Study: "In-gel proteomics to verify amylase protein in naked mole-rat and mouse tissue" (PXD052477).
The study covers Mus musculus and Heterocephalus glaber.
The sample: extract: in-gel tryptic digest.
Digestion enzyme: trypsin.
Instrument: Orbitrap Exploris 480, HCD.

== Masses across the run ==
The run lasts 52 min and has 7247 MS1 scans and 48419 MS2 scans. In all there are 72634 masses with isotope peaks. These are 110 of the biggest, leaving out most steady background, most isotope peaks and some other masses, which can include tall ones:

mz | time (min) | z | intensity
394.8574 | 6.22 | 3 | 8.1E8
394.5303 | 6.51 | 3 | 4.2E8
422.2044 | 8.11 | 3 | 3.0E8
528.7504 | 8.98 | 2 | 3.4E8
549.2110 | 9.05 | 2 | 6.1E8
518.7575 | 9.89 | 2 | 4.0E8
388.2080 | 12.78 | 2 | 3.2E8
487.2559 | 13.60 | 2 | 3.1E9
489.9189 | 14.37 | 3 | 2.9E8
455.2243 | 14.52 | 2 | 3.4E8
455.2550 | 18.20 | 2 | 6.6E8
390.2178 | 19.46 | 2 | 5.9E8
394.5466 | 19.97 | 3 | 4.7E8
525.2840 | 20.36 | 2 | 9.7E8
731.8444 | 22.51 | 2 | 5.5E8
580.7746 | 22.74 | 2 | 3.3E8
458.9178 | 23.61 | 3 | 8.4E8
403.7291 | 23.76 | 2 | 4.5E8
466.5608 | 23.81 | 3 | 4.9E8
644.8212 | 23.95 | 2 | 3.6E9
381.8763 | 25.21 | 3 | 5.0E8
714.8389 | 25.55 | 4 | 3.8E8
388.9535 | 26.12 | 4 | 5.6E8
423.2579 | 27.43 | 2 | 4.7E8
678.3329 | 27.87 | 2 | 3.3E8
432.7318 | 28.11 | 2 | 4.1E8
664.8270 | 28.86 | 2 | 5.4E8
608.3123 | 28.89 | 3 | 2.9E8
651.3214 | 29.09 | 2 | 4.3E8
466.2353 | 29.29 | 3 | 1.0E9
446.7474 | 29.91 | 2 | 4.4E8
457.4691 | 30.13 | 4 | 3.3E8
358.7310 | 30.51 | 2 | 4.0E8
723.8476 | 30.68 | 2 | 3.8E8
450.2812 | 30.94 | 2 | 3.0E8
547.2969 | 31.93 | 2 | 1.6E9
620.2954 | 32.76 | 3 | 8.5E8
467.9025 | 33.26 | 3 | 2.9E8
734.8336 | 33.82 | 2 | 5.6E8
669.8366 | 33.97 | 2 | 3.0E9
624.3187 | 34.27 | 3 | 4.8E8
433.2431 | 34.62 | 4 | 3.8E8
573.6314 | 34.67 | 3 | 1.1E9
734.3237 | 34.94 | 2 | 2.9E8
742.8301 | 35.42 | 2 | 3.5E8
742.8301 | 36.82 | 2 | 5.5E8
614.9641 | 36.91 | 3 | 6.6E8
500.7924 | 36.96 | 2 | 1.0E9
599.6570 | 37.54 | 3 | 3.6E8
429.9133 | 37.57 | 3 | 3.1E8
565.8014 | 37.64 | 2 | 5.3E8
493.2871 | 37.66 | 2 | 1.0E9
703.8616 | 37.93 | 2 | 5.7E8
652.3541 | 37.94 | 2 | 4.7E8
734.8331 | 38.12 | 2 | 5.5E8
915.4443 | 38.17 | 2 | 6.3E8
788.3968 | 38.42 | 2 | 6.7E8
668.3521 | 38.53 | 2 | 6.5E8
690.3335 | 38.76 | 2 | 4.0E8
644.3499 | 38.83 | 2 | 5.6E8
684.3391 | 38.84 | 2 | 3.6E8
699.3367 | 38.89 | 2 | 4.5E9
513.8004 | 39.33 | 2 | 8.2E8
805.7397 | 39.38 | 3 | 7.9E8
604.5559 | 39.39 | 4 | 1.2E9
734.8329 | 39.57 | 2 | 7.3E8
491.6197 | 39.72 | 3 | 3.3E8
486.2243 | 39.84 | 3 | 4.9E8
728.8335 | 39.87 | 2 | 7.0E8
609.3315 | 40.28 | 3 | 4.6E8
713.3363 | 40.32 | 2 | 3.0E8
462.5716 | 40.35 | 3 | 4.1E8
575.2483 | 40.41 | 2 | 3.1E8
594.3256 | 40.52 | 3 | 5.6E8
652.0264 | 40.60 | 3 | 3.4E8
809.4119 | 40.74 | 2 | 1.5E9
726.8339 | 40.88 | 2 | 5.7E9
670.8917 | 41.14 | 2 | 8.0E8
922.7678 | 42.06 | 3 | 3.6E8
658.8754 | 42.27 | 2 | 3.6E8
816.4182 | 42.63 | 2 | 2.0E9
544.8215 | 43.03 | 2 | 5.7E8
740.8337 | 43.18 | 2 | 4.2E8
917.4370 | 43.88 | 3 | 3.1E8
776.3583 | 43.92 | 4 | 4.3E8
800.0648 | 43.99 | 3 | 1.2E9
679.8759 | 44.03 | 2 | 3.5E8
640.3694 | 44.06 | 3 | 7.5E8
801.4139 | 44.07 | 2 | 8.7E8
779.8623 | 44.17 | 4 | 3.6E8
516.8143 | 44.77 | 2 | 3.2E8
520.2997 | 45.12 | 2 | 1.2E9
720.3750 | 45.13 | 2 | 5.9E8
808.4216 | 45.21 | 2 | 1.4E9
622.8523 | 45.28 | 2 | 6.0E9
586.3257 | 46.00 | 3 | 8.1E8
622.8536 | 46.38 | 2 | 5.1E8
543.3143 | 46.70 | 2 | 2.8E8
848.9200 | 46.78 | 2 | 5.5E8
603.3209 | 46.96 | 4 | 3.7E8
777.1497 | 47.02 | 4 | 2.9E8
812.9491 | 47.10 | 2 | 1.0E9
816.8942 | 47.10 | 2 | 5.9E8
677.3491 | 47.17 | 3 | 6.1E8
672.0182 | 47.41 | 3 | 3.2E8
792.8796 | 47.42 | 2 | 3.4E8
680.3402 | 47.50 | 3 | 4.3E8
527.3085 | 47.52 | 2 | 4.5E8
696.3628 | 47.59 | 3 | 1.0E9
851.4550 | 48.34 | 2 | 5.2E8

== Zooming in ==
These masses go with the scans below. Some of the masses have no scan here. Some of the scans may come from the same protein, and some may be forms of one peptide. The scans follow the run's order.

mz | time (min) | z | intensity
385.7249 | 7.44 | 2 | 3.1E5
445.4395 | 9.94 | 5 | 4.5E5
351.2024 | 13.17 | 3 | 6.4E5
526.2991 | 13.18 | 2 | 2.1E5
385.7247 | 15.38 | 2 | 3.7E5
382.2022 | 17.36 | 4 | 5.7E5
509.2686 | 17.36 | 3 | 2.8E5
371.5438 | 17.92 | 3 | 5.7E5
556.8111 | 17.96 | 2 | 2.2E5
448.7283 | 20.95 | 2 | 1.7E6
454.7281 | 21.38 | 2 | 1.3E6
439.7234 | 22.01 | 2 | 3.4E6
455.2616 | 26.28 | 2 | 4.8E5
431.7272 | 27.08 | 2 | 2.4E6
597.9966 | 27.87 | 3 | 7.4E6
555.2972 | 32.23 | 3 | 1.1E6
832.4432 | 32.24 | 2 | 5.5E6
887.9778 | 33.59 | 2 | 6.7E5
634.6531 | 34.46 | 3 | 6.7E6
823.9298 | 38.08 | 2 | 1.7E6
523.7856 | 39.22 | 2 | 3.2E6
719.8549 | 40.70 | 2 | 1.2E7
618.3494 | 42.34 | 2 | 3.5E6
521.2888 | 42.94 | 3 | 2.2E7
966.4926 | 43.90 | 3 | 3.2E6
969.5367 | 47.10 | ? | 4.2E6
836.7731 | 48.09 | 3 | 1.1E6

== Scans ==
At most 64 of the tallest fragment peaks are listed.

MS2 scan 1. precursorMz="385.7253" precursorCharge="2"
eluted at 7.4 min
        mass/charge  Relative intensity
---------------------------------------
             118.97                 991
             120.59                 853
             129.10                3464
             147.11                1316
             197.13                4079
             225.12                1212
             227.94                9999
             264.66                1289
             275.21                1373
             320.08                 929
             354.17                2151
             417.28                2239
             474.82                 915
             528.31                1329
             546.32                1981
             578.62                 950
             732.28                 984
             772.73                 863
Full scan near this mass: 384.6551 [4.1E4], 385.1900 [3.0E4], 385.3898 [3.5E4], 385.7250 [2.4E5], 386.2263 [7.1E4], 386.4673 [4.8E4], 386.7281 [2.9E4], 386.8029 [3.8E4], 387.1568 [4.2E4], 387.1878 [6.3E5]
What it could be:
- (pyro)-QLEAAKK, probability 0.80
- anything else, probability 0.20
Ions assigned: y1-H2O at 129.10, y1 at 147.11, a2 at 197.13, b2 at 225.12, y5-H2O++ at 264.66, y2 at 275.21, b3 at 354.17, y4 at 417.28, y5-H2O at 528.31, y5 at 546.32

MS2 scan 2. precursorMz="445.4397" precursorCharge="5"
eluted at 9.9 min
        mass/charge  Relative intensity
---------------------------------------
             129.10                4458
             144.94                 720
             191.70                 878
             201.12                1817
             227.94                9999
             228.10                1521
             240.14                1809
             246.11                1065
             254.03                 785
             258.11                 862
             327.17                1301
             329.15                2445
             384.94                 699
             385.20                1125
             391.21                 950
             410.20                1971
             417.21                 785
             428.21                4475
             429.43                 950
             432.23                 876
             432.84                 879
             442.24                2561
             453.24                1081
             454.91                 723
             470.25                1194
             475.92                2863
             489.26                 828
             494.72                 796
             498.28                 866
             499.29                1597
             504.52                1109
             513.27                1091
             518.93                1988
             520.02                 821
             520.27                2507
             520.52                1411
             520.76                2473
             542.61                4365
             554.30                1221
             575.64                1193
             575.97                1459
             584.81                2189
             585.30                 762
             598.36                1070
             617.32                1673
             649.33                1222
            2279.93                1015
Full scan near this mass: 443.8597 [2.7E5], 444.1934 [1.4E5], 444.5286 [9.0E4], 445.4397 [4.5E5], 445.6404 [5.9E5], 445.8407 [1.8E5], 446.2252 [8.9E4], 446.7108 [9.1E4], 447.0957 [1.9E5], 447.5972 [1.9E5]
What it could be: no confident match

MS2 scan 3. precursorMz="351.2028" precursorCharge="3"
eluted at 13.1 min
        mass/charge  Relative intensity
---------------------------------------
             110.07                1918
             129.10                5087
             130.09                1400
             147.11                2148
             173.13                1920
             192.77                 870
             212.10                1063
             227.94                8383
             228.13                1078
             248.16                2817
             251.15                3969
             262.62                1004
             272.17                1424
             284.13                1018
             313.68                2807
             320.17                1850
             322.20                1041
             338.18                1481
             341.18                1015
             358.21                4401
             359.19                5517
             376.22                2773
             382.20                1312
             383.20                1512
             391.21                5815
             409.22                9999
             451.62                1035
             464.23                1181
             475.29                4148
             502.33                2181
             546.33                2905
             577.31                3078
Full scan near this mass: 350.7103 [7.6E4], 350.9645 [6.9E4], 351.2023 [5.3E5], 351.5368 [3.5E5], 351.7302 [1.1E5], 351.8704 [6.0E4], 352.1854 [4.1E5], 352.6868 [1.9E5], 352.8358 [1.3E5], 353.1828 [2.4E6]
What it could be:
- LHSAPAVQTK, probability 0.99
Ions assigned: Imm-H at 110.07, y1-H2O at 129.10, y1-NH3 at 130.09, y1 at 147.11, int. VQ at 228.13, y2 at 248.16, b2 at 251.15, y6-NH3++ at 313.68, b3-H2O at 320.17, y6++ at 322.20, b3 at 338.18, y3-H2O at 358.21, y3-NH3 at 359.19, y3 at 376.22, b4-H2O at 391.21, b4 at 409.22, y4 at 475.29, y5 at 546.33, b6 at 577.31

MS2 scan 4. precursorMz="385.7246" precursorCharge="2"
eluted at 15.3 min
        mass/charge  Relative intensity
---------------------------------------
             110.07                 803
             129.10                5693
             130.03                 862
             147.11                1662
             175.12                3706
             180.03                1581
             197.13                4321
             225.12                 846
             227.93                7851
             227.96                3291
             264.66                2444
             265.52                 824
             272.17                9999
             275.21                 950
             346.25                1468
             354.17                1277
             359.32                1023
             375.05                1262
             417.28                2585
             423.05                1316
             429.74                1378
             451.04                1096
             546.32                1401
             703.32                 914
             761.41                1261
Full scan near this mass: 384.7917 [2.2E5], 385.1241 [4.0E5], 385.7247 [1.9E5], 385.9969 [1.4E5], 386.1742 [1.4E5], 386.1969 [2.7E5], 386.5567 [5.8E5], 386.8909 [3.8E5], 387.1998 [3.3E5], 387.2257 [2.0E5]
What it could be:
- (pyro)-QLEAAKK, probability 0.90
Ions assigned: y1-H2O at 129.10, y1 at 147.11, a2 at 197.13, b2 at 225.12, y5-H2O++ at 264.66, y2 at 275.21, y3 at 346.25, b3 at 354.17, y4 at 417.28, y5 at 546.32

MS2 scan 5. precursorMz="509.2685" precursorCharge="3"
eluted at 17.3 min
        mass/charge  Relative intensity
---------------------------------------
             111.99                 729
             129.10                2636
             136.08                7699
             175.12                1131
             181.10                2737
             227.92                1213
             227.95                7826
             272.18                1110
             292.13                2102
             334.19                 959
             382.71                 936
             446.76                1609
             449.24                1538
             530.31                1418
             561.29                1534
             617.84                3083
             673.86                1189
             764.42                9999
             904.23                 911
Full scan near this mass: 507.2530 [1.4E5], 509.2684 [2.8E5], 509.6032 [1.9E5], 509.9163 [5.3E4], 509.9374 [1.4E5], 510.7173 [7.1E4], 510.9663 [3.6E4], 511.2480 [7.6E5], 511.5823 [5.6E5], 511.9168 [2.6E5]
What it could be:
- YQINDKPHNQIR, probability 0.99
Ions assigned: Imm-Y at 136.08, y1 at 175.12, b2 at 292.13, y5++ at 334.19, y6++ at 382.71, y7++ at 446.76, y4 at 530.31, y9++ at 561.29, y10++ at 617.84, y6 at 764.42

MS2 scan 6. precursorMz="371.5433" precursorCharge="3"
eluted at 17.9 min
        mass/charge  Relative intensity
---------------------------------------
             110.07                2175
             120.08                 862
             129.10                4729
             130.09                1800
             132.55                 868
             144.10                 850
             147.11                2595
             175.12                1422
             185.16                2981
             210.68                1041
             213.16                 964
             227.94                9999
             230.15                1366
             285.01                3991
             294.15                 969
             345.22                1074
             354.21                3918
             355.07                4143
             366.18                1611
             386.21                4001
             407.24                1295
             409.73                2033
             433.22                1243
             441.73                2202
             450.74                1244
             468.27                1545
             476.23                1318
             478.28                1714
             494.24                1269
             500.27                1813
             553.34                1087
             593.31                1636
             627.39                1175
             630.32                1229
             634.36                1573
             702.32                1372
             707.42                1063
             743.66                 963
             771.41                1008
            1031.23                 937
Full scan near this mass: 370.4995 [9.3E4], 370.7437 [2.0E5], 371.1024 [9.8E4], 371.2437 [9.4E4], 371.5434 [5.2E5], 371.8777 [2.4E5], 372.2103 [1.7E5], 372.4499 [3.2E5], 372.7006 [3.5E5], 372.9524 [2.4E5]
What it could be:
- IVEHQVLM(ox)K, probability 0.99
Ions assigned: Imm-H at 110.07, y1-H2O at 129.10, y1-NH3 at 130.09, y1 at 147.11, a2 at 185.16, b2 at 213.16, y2-CH4SO at 230.15, y2 at 294.15, y6-CH4SO++ at 354.21, int. VEH at 366.18, y6++ at 386.21, y3 at 407.24, y7-H2O++ at 441.73, y7++ at 450.74, y8-CH4SO++ at 468.27, int. HQVL at 478.28, int. VEHQ at 494.24, y8++ at 500.27, y5 at 634.36, y6-CH4SO at 707.42, y6 at 771.41

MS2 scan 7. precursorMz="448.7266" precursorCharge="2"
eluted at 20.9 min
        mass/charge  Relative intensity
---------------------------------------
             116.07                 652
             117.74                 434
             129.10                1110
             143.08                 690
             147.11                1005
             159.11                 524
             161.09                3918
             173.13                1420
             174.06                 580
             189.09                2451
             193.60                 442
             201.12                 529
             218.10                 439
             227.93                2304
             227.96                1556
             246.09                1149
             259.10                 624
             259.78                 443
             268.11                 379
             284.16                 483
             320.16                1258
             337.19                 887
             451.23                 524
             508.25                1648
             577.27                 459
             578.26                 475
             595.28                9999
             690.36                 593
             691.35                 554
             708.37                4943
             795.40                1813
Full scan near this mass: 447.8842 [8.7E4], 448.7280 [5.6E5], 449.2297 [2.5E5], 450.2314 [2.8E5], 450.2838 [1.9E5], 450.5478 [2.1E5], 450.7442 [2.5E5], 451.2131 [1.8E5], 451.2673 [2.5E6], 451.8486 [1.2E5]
What it could be:
- TSISGNW(kyn)K, probability 0.90
Ions assigned: y1-H2O at 129.10, y1 at 147.11, a2 at 161.09, int. SI-CO at 173.13, b2 at 189.09, int. SI at 201.12, int. SGN at 259.10, b3-H2O at 284.16, y2-NH3 at 320.16, y2 at 337.19, y3 at 451.23, y4 at 508.25, y5-H2O at 577.27, y5-NH3 at 578.26, y5 at 595.28, y6-H2O at 690.36, y6 at 708.37, y7 at 795.40

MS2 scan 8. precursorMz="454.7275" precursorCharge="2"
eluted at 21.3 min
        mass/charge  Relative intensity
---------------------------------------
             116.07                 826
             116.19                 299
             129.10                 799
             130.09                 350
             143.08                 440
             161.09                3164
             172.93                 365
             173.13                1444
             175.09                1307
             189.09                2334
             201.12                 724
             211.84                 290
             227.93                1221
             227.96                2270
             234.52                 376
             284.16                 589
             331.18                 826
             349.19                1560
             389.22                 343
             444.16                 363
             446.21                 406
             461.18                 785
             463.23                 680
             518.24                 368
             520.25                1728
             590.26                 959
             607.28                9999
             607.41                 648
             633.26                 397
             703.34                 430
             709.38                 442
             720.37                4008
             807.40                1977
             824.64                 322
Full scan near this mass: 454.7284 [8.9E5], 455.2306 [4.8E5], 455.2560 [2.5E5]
Relative to scan 7, the neutral mass is about 12.00 Da heavier. Shared peaks include scan 7's b2. Shifted by that mass: that scan's y2 to 349.19, y3 to 463.23, y4 to 520.25, y5 to 607.28, y6 to 720.37.
What it could be:
- TSISGNW(ox)K, probability 0.75
- anything else, probability 0.25
Ions assigned: y1-H2O at 129.10, y1-NH3 at 130.09, a2 at 161.09, int. SI-CO at 173.13, b2 at 189.09, int. SI at 201.12, b3-H2O at 284.16, y2-H2O at 331.18, y2 at 349.19, p-NH3++ at 446.21, int. SGNW(ox) at 461.18, y3 at 463.23, y4 at 520.25, y5-NH3 at 590.26, y5 at 607.28, y6-NH3 at 703.34, y6 at 720.37, y7 at 807.40

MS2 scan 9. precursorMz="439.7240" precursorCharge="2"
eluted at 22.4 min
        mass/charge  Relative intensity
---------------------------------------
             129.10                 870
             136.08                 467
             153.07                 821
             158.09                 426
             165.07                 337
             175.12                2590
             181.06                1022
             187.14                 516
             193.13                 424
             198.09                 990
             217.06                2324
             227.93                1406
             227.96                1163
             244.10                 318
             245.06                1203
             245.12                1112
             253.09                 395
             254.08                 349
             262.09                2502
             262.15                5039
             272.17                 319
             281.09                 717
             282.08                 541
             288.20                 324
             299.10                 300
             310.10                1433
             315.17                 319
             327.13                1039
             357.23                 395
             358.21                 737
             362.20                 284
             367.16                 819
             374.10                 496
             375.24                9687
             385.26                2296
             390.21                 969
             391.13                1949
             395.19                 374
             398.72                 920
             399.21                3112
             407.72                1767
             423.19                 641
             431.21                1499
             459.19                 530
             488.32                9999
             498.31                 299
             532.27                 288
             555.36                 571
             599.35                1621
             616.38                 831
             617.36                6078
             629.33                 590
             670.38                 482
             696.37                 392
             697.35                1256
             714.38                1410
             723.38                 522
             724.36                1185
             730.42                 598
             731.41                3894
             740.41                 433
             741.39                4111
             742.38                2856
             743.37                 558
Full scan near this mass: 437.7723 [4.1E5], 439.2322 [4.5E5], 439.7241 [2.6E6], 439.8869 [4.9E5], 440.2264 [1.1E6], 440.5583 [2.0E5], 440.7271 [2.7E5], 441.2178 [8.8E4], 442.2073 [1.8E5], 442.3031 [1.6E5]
What it could be:
- M(ox)NQ(deam)LLSR, probability 0.99
Ions assigned: y1-NH3 at 158.09, y1 at 175.12, b2-CH4SO at 198.09, b2-NH3 at 245.06, y2-NH3 at 245.12, b2 at 262.09, y2 at 262.15, b3-CH4SO at 327.13, y3-H2O at 357.23, y3-NH3 at 358.21, b3-NH3 at 374.10, y3 at 375.24, b3 at 391.13, p-CH4SO++ at 407.72, p-NH3++ at 431.21, y4 at 488.32, y5-H2O at 599.35, y5 at 617.36, y6-NH3 at 714.38, y6 at 731.41

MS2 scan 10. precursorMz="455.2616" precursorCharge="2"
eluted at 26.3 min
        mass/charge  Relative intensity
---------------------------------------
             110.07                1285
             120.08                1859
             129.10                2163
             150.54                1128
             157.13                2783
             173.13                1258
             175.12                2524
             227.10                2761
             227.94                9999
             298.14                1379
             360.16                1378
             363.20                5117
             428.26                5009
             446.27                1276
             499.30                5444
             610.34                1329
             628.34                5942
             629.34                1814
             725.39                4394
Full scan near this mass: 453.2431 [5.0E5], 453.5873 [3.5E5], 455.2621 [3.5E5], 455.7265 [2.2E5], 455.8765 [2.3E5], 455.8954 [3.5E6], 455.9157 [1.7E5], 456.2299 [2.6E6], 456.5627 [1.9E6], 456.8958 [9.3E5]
What it could be:
- AIPEAPVGR, probability 0.95
Ions assigned: a2 at 157.13, y1 at 175.12, int. PE at 227.10, int. PEA at 298.14, y7++ at 363.20, y4 at 428.26, y5 at 499.30, y6-H2O at 610.34, y6 at 628.34, y7 at 725.39

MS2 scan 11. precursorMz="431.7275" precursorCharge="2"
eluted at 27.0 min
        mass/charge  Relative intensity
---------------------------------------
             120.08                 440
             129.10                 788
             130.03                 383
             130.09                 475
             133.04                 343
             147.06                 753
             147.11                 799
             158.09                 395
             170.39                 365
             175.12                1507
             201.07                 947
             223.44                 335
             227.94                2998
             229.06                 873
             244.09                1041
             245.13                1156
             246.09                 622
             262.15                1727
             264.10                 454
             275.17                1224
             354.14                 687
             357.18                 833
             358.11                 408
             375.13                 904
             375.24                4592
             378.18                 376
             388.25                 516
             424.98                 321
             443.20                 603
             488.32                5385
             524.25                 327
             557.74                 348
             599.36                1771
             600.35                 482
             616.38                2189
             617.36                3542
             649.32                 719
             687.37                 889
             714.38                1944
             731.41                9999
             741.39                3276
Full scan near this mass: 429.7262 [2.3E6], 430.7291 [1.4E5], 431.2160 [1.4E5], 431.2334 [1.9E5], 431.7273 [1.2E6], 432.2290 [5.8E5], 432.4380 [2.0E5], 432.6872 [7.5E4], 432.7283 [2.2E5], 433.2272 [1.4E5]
Relative to scan 9, this peptide measures about 15.99 Da lighter. The peaks in common include scan 9's y1, y2, y3, y4, y5 and y6. Shifted by that mass: that scan's b2 to 246.09, b3 to 375.13.
What it could be:
- MNQ(deam)LLSR, probability 0.98
Ions assigned: y1-NH3 at 158.09, y1 at 175.12, b2-NH3 at 229.06, int. NQ(deam) at 244.09, y2-NH3 at 245.13, b2 at 246.09, y2 at 262.15, int. NQ(deam)L at 357.18, b3-NH3 at 358.11, b3 at 375.13, y3 at 375.24, y4 at 488.32, y5-H2O at 599.36, y5 at 617.36, y6-NH3 at 714.38, y6 at 731.41

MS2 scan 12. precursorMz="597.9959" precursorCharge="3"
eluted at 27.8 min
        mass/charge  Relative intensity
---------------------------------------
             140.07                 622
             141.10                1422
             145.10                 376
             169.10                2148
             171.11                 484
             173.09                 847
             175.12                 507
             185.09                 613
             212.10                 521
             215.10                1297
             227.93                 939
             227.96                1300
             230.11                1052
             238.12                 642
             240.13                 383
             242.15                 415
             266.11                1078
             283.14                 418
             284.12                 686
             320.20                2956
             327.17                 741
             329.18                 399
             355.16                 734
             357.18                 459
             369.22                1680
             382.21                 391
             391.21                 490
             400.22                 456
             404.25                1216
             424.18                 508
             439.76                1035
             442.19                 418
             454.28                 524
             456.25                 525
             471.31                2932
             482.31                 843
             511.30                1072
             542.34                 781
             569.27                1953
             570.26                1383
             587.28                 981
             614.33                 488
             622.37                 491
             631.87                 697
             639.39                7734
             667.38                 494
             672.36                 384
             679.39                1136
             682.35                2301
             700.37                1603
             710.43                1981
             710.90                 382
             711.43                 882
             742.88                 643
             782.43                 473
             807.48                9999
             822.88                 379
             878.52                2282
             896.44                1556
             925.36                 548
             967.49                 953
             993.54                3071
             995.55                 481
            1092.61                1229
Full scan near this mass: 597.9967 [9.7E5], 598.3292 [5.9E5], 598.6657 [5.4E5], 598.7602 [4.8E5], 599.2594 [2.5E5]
What it could be:
- QTAASAGLVDAPAPAPARK, probability 0.99
Ions assigned: int. AP-CO at 141.10, int. TA-CO at 145.10, int. AP at 169.10, int. GL at 171.11, int. TA at 173.09, b2-H2O at 212.10, int. VD at 215.10, b2 at 230.11, int. APA at 240.13, int. AGL at 242.15, b3-H2O at 283.14, b3-NH3 at 284.12, y6++ at 320.20, int. SAGL at 329.18, b4-NH3 at 355.16, y8++ at 404.25, y9++ at 439.76, b5-NH3 at 442.19, y4-NH3 at 454.28, y4 at 471.31, y5 at 542.34, b7-H2O at 569.27, b7 at 587.28, y6-NH3 at 622.37, y13++ at 631.87, y6 at 639.39, y14++ at 667.38, a8 at 672.36, b8-H2O at 682.35, b8 at 700.37, y7 at 710.43, y15++ at 710.90, y8 at 807.48, y9 at 878.52, b10-H2O at 896.44, b11-H2O at 967.49, y10 at 993.54, y11 at 1092.61

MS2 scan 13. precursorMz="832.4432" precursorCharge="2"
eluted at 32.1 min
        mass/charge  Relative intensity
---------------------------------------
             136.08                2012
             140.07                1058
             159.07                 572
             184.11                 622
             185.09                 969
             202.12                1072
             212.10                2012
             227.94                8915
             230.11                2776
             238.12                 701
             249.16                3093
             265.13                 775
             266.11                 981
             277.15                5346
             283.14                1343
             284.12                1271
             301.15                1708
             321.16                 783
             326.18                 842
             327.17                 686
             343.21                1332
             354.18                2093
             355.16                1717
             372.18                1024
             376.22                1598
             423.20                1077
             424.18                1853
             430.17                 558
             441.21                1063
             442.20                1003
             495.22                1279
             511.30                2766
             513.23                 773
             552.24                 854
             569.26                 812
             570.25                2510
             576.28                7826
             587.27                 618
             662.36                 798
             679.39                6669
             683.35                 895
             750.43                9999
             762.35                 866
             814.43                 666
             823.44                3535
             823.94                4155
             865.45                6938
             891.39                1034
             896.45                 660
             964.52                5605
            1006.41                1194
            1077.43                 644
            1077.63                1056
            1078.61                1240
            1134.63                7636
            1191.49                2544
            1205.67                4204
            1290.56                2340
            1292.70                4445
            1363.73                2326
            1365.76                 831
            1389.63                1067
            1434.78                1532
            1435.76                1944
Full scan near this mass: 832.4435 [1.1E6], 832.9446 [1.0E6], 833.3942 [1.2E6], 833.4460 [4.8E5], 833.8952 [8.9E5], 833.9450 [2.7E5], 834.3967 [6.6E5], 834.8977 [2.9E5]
Against scan 12, the neutral mass is about 128.09 Da lighter. Shared peaks include scan 12's b2 and b7. Moved by the same mass: that scan's y4 to 343.21 (y3 here), y6 to 511.30 (y5 here), y8 to 679.39 (y7 here), y9 to 750.43 (y8 here), y10 to 865.45 (y9 here).
What it could be:
- QTAASAGLVDAPAPAPAR, probability 0.99
Ions assigned: int. AS at 159.07, a2 at 202.12, b2-H2O at 212.10, b2 at 230.11, b3-H2O at 283.14, b3-NH3 at 284.12, b3 at 301.15, y3-NH3 at 326.18, y3 at 343.21, b4-H2O at 354.18, b4-NH3 at 355.16, b4 at 372.18, b5-H2O at 441.21, b5-NH3 at 442.20, y5 at 511.30, b6-NH3 at 513.23, b7-H2O at 569.26, b7-NH3 at 570.25, b7 at 587.27, y7-NH3 at 662.36, y7 at 679.39, b8-NH3 at 683.35, y8 at 750.43, p-H2O++ at 823.44, p-NH3++ at 823.94, y9 at 865.45, b10-H2O at 896.45, y10 at 964.52, y12 at 1134.63, y13 at 1205.67, y14 at 1292.70, y15 at 1363.73, y16 at 1434.78

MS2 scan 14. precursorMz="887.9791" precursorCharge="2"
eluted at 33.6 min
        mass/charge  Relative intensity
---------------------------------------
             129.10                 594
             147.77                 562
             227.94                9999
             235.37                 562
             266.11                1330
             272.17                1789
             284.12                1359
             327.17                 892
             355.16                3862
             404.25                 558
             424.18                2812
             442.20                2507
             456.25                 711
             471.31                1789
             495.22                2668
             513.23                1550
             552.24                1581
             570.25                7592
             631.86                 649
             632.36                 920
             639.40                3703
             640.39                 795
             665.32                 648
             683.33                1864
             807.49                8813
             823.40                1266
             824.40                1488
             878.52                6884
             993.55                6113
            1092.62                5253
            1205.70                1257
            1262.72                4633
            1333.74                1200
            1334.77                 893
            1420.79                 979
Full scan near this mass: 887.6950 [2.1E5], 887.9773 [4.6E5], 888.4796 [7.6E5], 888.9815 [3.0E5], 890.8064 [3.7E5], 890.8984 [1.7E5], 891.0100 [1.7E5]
Compared with scan 12, this peptide measures about 17.02 Da lighter. Shared peaks include scan 12's y4, y6, y8, y9, y10, y11 and y13++. Shifted by that mass: that scan's b7 to 570.25, b8 to 683.33.
What it could be:
- (pyro)-QTAASAGLVDAPAPAPARK, probability 0.99
Ions assigned: y1-H2O at 129.10, b3-H2O at 266.11, b3 at 284.12, a4 at 327.17, b4 at 355.16, b5-H2O at 424.18, b5 at 442.20, y4 at 471.31, b6-H2O at 495.22, b6 at 513.23, b7-H2O at 552.24, b7 at 570.25, y13++ at 631.86, y13++ 13C at 632.36, y6 at 639.40, b8-H2O at 665.32, b8 at 683.33, y8 at 807.49, y9 at 878.52, y10 at 993.55, y11 at 1092.62, y12 at 1205.70, y13 at 1262.72, y15 at 1420.79

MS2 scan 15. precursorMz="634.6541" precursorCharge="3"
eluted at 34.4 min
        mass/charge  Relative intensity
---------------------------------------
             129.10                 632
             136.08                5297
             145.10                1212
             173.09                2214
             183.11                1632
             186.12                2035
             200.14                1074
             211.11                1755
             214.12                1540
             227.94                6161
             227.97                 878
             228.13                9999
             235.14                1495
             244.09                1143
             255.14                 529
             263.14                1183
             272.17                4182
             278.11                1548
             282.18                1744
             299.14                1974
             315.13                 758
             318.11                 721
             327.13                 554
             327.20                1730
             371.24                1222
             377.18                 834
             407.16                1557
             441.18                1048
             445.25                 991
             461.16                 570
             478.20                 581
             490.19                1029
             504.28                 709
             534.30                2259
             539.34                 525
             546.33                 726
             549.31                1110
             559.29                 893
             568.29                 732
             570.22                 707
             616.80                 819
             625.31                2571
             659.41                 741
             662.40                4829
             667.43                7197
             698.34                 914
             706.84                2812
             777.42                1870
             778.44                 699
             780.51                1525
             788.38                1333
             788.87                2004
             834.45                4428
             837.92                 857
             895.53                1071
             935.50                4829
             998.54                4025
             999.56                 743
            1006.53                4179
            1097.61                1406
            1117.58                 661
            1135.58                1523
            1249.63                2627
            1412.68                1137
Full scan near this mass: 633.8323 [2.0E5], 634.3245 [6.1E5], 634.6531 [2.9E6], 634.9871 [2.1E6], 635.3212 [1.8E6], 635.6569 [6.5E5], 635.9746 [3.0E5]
What it could be: no reliable match

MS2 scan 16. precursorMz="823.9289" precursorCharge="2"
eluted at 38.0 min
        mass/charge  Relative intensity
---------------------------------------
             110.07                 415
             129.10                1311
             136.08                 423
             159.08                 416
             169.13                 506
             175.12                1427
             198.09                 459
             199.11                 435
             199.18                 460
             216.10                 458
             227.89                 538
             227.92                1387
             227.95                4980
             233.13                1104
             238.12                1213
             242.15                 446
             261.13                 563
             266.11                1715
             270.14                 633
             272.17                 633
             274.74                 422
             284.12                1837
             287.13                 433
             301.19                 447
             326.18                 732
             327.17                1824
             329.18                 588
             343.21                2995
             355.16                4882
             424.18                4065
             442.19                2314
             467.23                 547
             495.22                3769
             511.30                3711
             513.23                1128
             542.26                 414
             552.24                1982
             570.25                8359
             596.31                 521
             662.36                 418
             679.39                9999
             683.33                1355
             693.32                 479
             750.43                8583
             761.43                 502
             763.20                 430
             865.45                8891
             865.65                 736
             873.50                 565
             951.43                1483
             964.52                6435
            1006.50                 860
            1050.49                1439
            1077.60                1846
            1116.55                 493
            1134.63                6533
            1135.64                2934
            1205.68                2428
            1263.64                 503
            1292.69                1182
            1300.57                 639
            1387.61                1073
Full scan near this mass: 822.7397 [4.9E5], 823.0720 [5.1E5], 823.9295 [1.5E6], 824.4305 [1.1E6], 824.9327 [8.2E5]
Compared with scan 13, this peptide measures about 17.03 Da lighter. The peaks in common include that scan's y5, y7, y8, y9, y10, y12, y13 and y14. Moved by the same mass: scan 13's b3 to 284.12, b4 to 355.16, b7 to 570.25.
What it could be:
- (pyro)-QTAASAGLVDAPAPAPAR, probability 0.99
Ions assigned: int. AS at 159.08, y1 at 175.12, int. SAG-H2O at 198.09, int. SAG at 216.10, int. AGL at 242.15, b3-H2O at 266.11, b3 at 284.12, int. ASAG at 287.13, y3-NH3 at 326.18, a4 at 327.17, int. SAGL at 329.18, y3 at 343.21, b4 at 355.16, b5-H2O at 424.18, b5 at 442.19, b6-H2O at 495.22, y5 at 511.30, b6 at 513.23, a7 at 542.26, b7-H2O at 552.24, b7 at 570.25, y7-NH3 at 662.36, y7 at 679.39, b8 at 683.33, y8 at 750.43, y9 at 865.45, y10 at 964.52, y11 at 1077.60, y12 at 1134.63, y13 at 1205.68, y14 at 1292.69

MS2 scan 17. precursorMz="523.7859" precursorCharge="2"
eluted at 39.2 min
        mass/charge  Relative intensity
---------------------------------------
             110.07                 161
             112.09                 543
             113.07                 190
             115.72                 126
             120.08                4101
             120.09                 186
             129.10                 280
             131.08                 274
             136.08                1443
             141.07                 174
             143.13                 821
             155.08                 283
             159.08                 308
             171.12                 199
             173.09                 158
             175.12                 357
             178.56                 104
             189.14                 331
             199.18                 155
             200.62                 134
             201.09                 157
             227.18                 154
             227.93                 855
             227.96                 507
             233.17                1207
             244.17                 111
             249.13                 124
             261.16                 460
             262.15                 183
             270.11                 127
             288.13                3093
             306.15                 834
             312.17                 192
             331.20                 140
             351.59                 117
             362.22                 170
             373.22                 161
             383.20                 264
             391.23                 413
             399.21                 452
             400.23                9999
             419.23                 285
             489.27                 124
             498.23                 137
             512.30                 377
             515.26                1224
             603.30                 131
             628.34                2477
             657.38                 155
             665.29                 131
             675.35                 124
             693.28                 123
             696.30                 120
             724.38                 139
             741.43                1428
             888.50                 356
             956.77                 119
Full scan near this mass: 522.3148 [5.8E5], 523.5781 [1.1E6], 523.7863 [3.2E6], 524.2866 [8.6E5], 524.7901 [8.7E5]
What it could be:
- SAFLQ(deam)VQPR, probability 0.95
Ions assigned: Imm-R-NH3 at 112.09, Imm-F at 120.08, a2 at 131.08, b2-H2O at 141.07, b2 at 159.08, y1 at 175.12, int. FL-CO at 233.17, int. FL at 261.16, b3-H2O at 288.13, b3 at 306.15, y3-NH3 at 383.20, a4 at 391.23, y3 at 400.23, b4 at 419.23, int. FLQ(deam)V at 489.27, y5 at 628.34, y6 at 741.43, y7 at 888.50

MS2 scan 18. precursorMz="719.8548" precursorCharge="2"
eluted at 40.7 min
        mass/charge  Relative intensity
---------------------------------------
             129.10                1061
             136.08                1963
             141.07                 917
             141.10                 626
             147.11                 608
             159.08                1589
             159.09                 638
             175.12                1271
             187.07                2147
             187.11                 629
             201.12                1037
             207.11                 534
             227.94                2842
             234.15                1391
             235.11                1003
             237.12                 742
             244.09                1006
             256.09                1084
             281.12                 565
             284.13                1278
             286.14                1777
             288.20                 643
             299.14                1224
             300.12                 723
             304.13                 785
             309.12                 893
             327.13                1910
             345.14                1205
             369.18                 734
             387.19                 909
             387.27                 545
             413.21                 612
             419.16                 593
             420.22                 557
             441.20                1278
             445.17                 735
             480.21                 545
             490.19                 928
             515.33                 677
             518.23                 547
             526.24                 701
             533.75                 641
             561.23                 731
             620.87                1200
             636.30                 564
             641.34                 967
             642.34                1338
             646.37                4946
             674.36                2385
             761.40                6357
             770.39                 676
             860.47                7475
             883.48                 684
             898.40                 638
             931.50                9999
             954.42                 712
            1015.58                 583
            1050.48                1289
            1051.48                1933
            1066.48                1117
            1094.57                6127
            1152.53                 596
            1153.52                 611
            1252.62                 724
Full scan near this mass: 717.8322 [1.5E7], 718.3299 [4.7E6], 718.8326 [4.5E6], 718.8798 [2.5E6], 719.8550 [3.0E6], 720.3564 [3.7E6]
What it could be:
- ADGTYAVDMQVLR, probability 0.99
Ions assigned: Imm-Y at 136.08, a2 at 159.08, y1 at 175.12, b2 at 187.07, int. YA-CO at 207.11, int. YA at 235.11, b3 at 244.09, int. AVD at 286.14, y2 at 288.20, b4-H2O at 327.13, b4 at 345.14, y3 at 387.27, b5-H2O at 490.19, y4 at 515.33, b6-H2O at 561.23, y5 at 646.37, y6 at 761.40, y7 at 860.47, y8 at 931.50, y9 at 1094.57

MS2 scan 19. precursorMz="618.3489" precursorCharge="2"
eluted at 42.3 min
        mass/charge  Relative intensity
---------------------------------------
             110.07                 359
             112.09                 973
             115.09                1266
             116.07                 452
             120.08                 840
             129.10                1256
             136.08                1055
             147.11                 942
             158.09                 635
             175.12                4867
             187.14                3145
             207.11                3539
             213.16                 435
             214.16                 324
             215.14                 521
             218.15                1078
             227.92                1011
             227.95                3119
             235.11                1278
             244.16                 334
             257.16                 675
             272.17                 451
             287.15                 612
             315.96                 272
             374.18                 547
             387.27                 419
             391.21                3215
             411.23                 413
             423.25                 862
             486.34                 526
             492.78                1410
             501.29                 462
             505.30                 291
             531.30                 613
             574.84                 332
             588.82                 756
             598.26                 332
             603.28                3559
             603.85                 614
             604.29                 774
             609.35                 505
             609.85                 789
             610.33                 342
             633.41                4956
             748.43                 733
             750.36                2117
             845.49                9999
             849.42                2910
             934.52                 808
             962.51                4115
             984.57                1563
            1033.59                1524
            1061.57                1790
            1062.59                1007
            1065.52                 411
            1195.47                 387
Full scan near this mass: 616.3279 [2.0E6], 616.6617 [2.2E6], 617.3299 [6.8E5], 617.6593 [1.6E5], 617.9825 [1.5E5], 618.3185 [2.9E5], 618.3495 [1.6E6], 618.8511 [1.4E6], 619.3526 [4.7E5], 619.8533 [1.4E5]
What it could be:
- SFRPDFVLVR, probability 0.99
Ions assigned: Imm-R-NH3 at 112.09, Imm-F at 120.08, y1-NH3 at 158.09, y1 at 175.12, a2 at 207.11, int. VL at 213.16, b2 at 235.11, y2-NH3 at 257.16, b3-NH3 at 374.18, y3 at 387.27, b3 at 391.21, y7++ at 423.25, y4 at 486.34, y8-NH3++ at 492.78, y8++ at 501.29, b9++ at 531.30, y9++ at 574.84, b5 at 603.28, p-H2O++ at 609.35, p-NH3++ at 609.85, y5 at 633.41, y6 at 748.43, b6 at 750.36, y7 at 845.49, b7 at 849.42, a8 at 934.52, b8 at 962.51, y8-NH3 at 984.57, a9 at 1033.59, b9 at 1061.57

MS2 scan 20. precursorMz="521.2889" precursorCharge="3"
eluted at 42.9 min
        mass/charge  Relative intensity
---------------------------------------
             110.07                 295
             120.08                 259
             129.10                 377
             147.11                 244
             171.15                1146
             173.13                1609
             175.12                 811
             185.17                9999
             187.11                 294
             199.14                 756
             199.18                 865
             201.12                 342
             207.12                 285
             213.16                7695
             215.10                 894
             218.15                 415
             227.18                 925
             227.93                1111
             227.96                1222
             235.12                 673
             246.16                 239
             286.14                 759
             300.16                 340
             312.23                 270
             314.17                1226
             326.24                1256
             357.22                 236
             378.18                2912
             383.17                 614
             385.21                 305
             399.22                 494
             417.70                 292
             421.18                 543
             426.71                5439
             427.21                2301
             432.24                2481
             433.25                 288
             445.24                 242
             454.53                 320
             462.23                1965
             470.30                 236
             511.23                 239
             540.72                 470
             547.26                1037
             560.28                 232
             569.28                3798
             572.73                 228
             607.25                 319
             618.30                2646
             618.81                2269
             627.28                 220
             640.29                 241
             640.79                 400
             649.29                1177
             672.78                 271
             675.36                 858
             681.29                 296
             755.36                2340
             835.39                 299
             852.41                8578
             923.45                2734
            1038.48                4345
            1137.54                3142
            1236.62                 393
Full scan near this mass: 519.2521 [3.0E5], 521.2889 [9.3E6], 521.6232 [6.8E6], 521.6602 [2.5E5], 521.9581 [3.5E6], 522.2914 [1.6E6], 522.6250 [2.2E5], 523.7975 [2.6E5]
What it could be:
- VLLVVDAPHADWAR, probability 0.99
Ions assigned: Imm-H at 110.07, int. VV-CO at 171.15, y1 at 175.12, a2 at 185.17, int. VD-CO at 187.11, int. VV at 199.14, int. LL-CO at 199.18, int. PH-CO at 207.12, b2 at 213.16, int. VD at 215.10, int. LL at 227.18, int. PH at 235.12, y2 at 246.16, int. VDA at 286.14, int. LVV at 312.23, int. VVD at 314.17, b3 at 326.24, y6++ at 378.18, int. VVDA at 385.21, y7-H2O++ at 417.70, int. DAPH at 421.18, y7++ at 426.71, y3 at 432.24, y8++ at 462.23, y9-NH3++ at 511.23, y4 at 547.26, y10-H2O++ at 560.28, y10++ at 569.28, y5 at 618.30, y11++ at 618.81, y12++ at 675.36, y6 at 755.36, y7-NH3 at 835.39, y7 at 852.41, y8 at 923.45, y9 at 1038.48, y10 at 1137.54, y11 at 1236.62

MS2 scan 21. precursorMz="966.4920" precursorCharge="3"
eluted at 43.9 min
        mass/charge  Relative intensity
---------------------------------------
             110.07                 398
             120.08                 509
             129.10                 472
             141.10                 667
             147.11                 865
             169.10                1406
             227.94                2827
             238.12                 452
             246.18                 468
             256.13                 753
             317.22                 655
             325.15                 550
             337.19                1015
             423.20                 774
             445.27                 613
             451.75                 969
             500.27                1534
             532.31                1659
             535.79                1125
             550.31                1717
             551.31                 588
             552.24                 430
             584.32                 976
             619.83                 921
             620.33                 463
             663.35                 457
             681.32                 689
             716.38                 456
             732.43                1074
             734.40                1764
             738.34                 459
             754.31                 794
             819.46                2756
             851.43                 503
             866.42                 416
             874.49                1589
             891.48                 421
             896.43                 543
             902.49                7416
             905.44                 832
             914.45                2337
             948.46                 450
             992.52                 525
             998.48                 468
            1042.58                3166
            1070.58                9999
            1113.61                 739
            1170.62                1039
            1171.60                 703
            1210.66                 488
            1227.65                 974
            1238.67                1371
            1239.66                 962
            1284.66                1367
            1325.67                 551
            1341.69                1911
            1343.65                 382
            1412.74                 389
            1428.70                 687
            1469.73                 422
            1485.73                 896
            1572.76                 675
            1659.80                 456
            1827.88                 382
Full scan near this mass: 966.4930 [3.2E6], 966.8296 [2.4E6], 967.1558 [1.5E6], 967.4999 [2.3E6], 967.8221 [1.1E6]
What it could be:
- RPPAQPSPAPAPASSGSGGGGFFSSLSQAVK, probability 0.99
Ions assigned: Imm-F at 120.08, y1-H2O at 129.10, int. PA-CO at 141.10, y1 at 147.11, int. PA at 169.10, int. SPA-H2O at 238.12, y2 at 246.18, int. SPA at 256.13, y3 at 317.22, int. PAPA at 337.19, y4 at 445.27, b9++ at 451.75, b10++ at 500.27, y5 at 532.31, b11++ at 535.79, b5 at 550.31, b12++ at 584.32, b13++ at 619.83, b14++ at 663.35, b7-H2O at 716.38, y7 at 732.43, b7 at 734.40, y8 at 819.46, a9 at 874.49, b9 at 902.49, y20-H2O++ at 905.44, y20++ at 914.45, y22++ at 998.48, a11 at 1042.58, b11 at 1070.58, y10 at 1113.61, y11 at 1170.62, y12 at 1227.65, b13 at 1238.67, y13 at 1284.66, y14 at 1341.69, b15 at 1412.74, y15 at 1428.70, b16 at 1469.73, y16 at 1485.73, y17 at 1572.76, y18 at 1659.80, y20 at 1827.88

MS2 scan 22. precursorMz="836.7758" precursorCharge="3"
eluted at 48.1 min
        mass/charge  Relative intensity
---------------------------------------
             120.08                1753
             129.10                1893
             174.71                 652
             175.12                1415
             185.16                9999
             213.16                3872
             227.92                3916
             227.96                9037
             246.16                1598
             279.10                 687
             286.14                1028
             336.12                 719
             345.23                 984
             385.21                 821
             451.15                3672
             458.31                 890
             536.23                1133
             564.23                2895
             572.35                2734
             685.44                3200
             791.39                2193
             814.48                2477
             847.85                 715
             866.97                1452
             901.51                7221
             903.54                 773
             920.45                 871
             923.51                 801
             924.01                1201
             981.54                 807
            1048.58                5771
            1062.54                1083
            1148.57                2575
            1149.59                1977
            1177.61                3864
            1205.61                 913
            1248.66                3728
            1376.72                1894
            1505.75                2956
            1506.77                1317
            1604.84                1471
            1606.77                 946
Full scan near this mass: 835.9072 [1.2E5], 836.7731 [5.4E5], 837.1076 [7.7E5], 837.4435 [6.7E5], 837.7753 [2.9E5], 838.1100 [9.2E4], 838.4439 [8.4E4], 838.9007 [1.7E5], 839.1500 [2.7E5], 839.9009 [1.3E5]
What it could be:
- VLGDYDIKVEQAEFSELNLVAR, probability 0.99
Ions assigned: Imm-F at 120.08, y1 at 175.12, a2 at 185.16, b2 at 213.16, y2 at 246.16, int. DY at 279.10, int. LGD at 286.14, int. GDY at 336.12, y3 at 345.23, b4 at 385.21, int. GDYD at 451.15, y4 at 458.31, y5 at 572.35, y6 at 685.44, y7 at 814.48, y15++ at 866.97, y8 at 901.51, y16++ at 923.51, y16++ 13C at 924.01, y9 at 1048.58, y18++ at 1062.54, y20++ at 1148.57, y10 at 1177.61, y11 at 1248.66, y12 at 1376.72, y13 at 1505.75, y14 at 1604.84

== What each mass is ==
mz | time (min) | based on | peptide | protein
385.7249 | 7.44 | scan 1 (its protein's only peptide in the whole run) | (pyro)-QLEAAKK (uncertain) | EHHADH, if the peptide is right (rests on one peptide)
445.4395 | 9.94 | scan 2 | no label | -
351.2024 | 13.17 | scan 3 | LHSAPAVQTK | Hadhb
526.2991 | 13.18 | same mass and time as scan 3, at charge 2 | LHSAPAVQTK | Hadhb
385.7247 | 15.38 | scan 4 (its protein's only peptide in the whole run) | (pyro)-QLEAAKK | EHHADH (rests on one peptide)
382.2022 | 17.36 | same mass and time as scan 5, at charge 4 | YQINDKPHNQIR | Mrps30
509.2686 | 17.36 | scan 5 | YQINDKPHNQIR | Mrps30
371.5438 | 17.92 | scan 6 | IVEHQVLM(ox)K | Camk4
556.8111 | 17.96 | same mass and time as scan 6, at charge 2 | IVEHQVLM(ox)K | Camk4
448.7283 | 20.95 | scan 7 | TSISGNW(kyn)K | Syn2 (or a close relative)
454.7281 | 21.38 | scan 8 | TSISGNW(ox)K (uncertain) | Syn2 (or a close relative), if the peptide is right
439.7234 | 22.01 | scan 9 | M(ox)NQ(deam)LLSR | Syn2
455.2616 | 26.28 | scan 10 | AIPEAPVGR | Igsf8
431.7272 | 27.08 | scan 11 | MNQ(deam)LLSR | Syn2
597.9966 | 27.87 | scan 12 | QTAASAGLVDAPAPAPARK | Syn2
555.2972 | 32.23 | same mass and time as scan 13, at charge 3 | QTAASAGLVDAPAPAPAR | Syn2
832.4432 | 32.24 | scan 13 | QTAASAGLVDAPAPAPAR | Syn2
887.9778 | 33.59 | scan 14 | (pyro)-QTAASAGLVDAPAPAPARK | Syn2
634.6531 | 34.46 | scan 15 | no label | -
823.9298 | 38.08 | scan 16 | (pyro)-QTAASAGLVDAPAPAPAR | Syn2
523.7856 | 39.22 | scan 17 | SAFLQ(deam)VQPR | Camsap3
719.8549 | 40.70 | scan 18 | ADGTYAVDMQVLR | Syn2
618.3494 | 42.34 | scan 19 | SFRPDFVLVR | Syn2
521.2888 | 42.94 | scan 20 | VLLVVDAPHADWAR | Syn2
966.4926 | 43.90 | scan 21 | RPPAQPSPAPAPASSGSGGGGFFSSLSQAVK | Syn2
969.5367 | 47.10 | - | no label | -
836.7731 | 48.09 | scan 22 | VLGDYDIKVEQAEFSELNLVAR | Syn2

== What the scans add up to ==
- Scans 7, 9, 11, 12, 13, 14, 16, 18, 19, 20, 21 and 22: 9 peptides of Synapsin-2 (Syn2, A0AAX6QK57, Heterocephalus glaber). These scans cover residues 52-101, 104-117, 124-158, 166-175, 318-325 and 403-409 of its 571 residues. 1 of the peptides could also come from a close relative. Scan 8 may belong here too.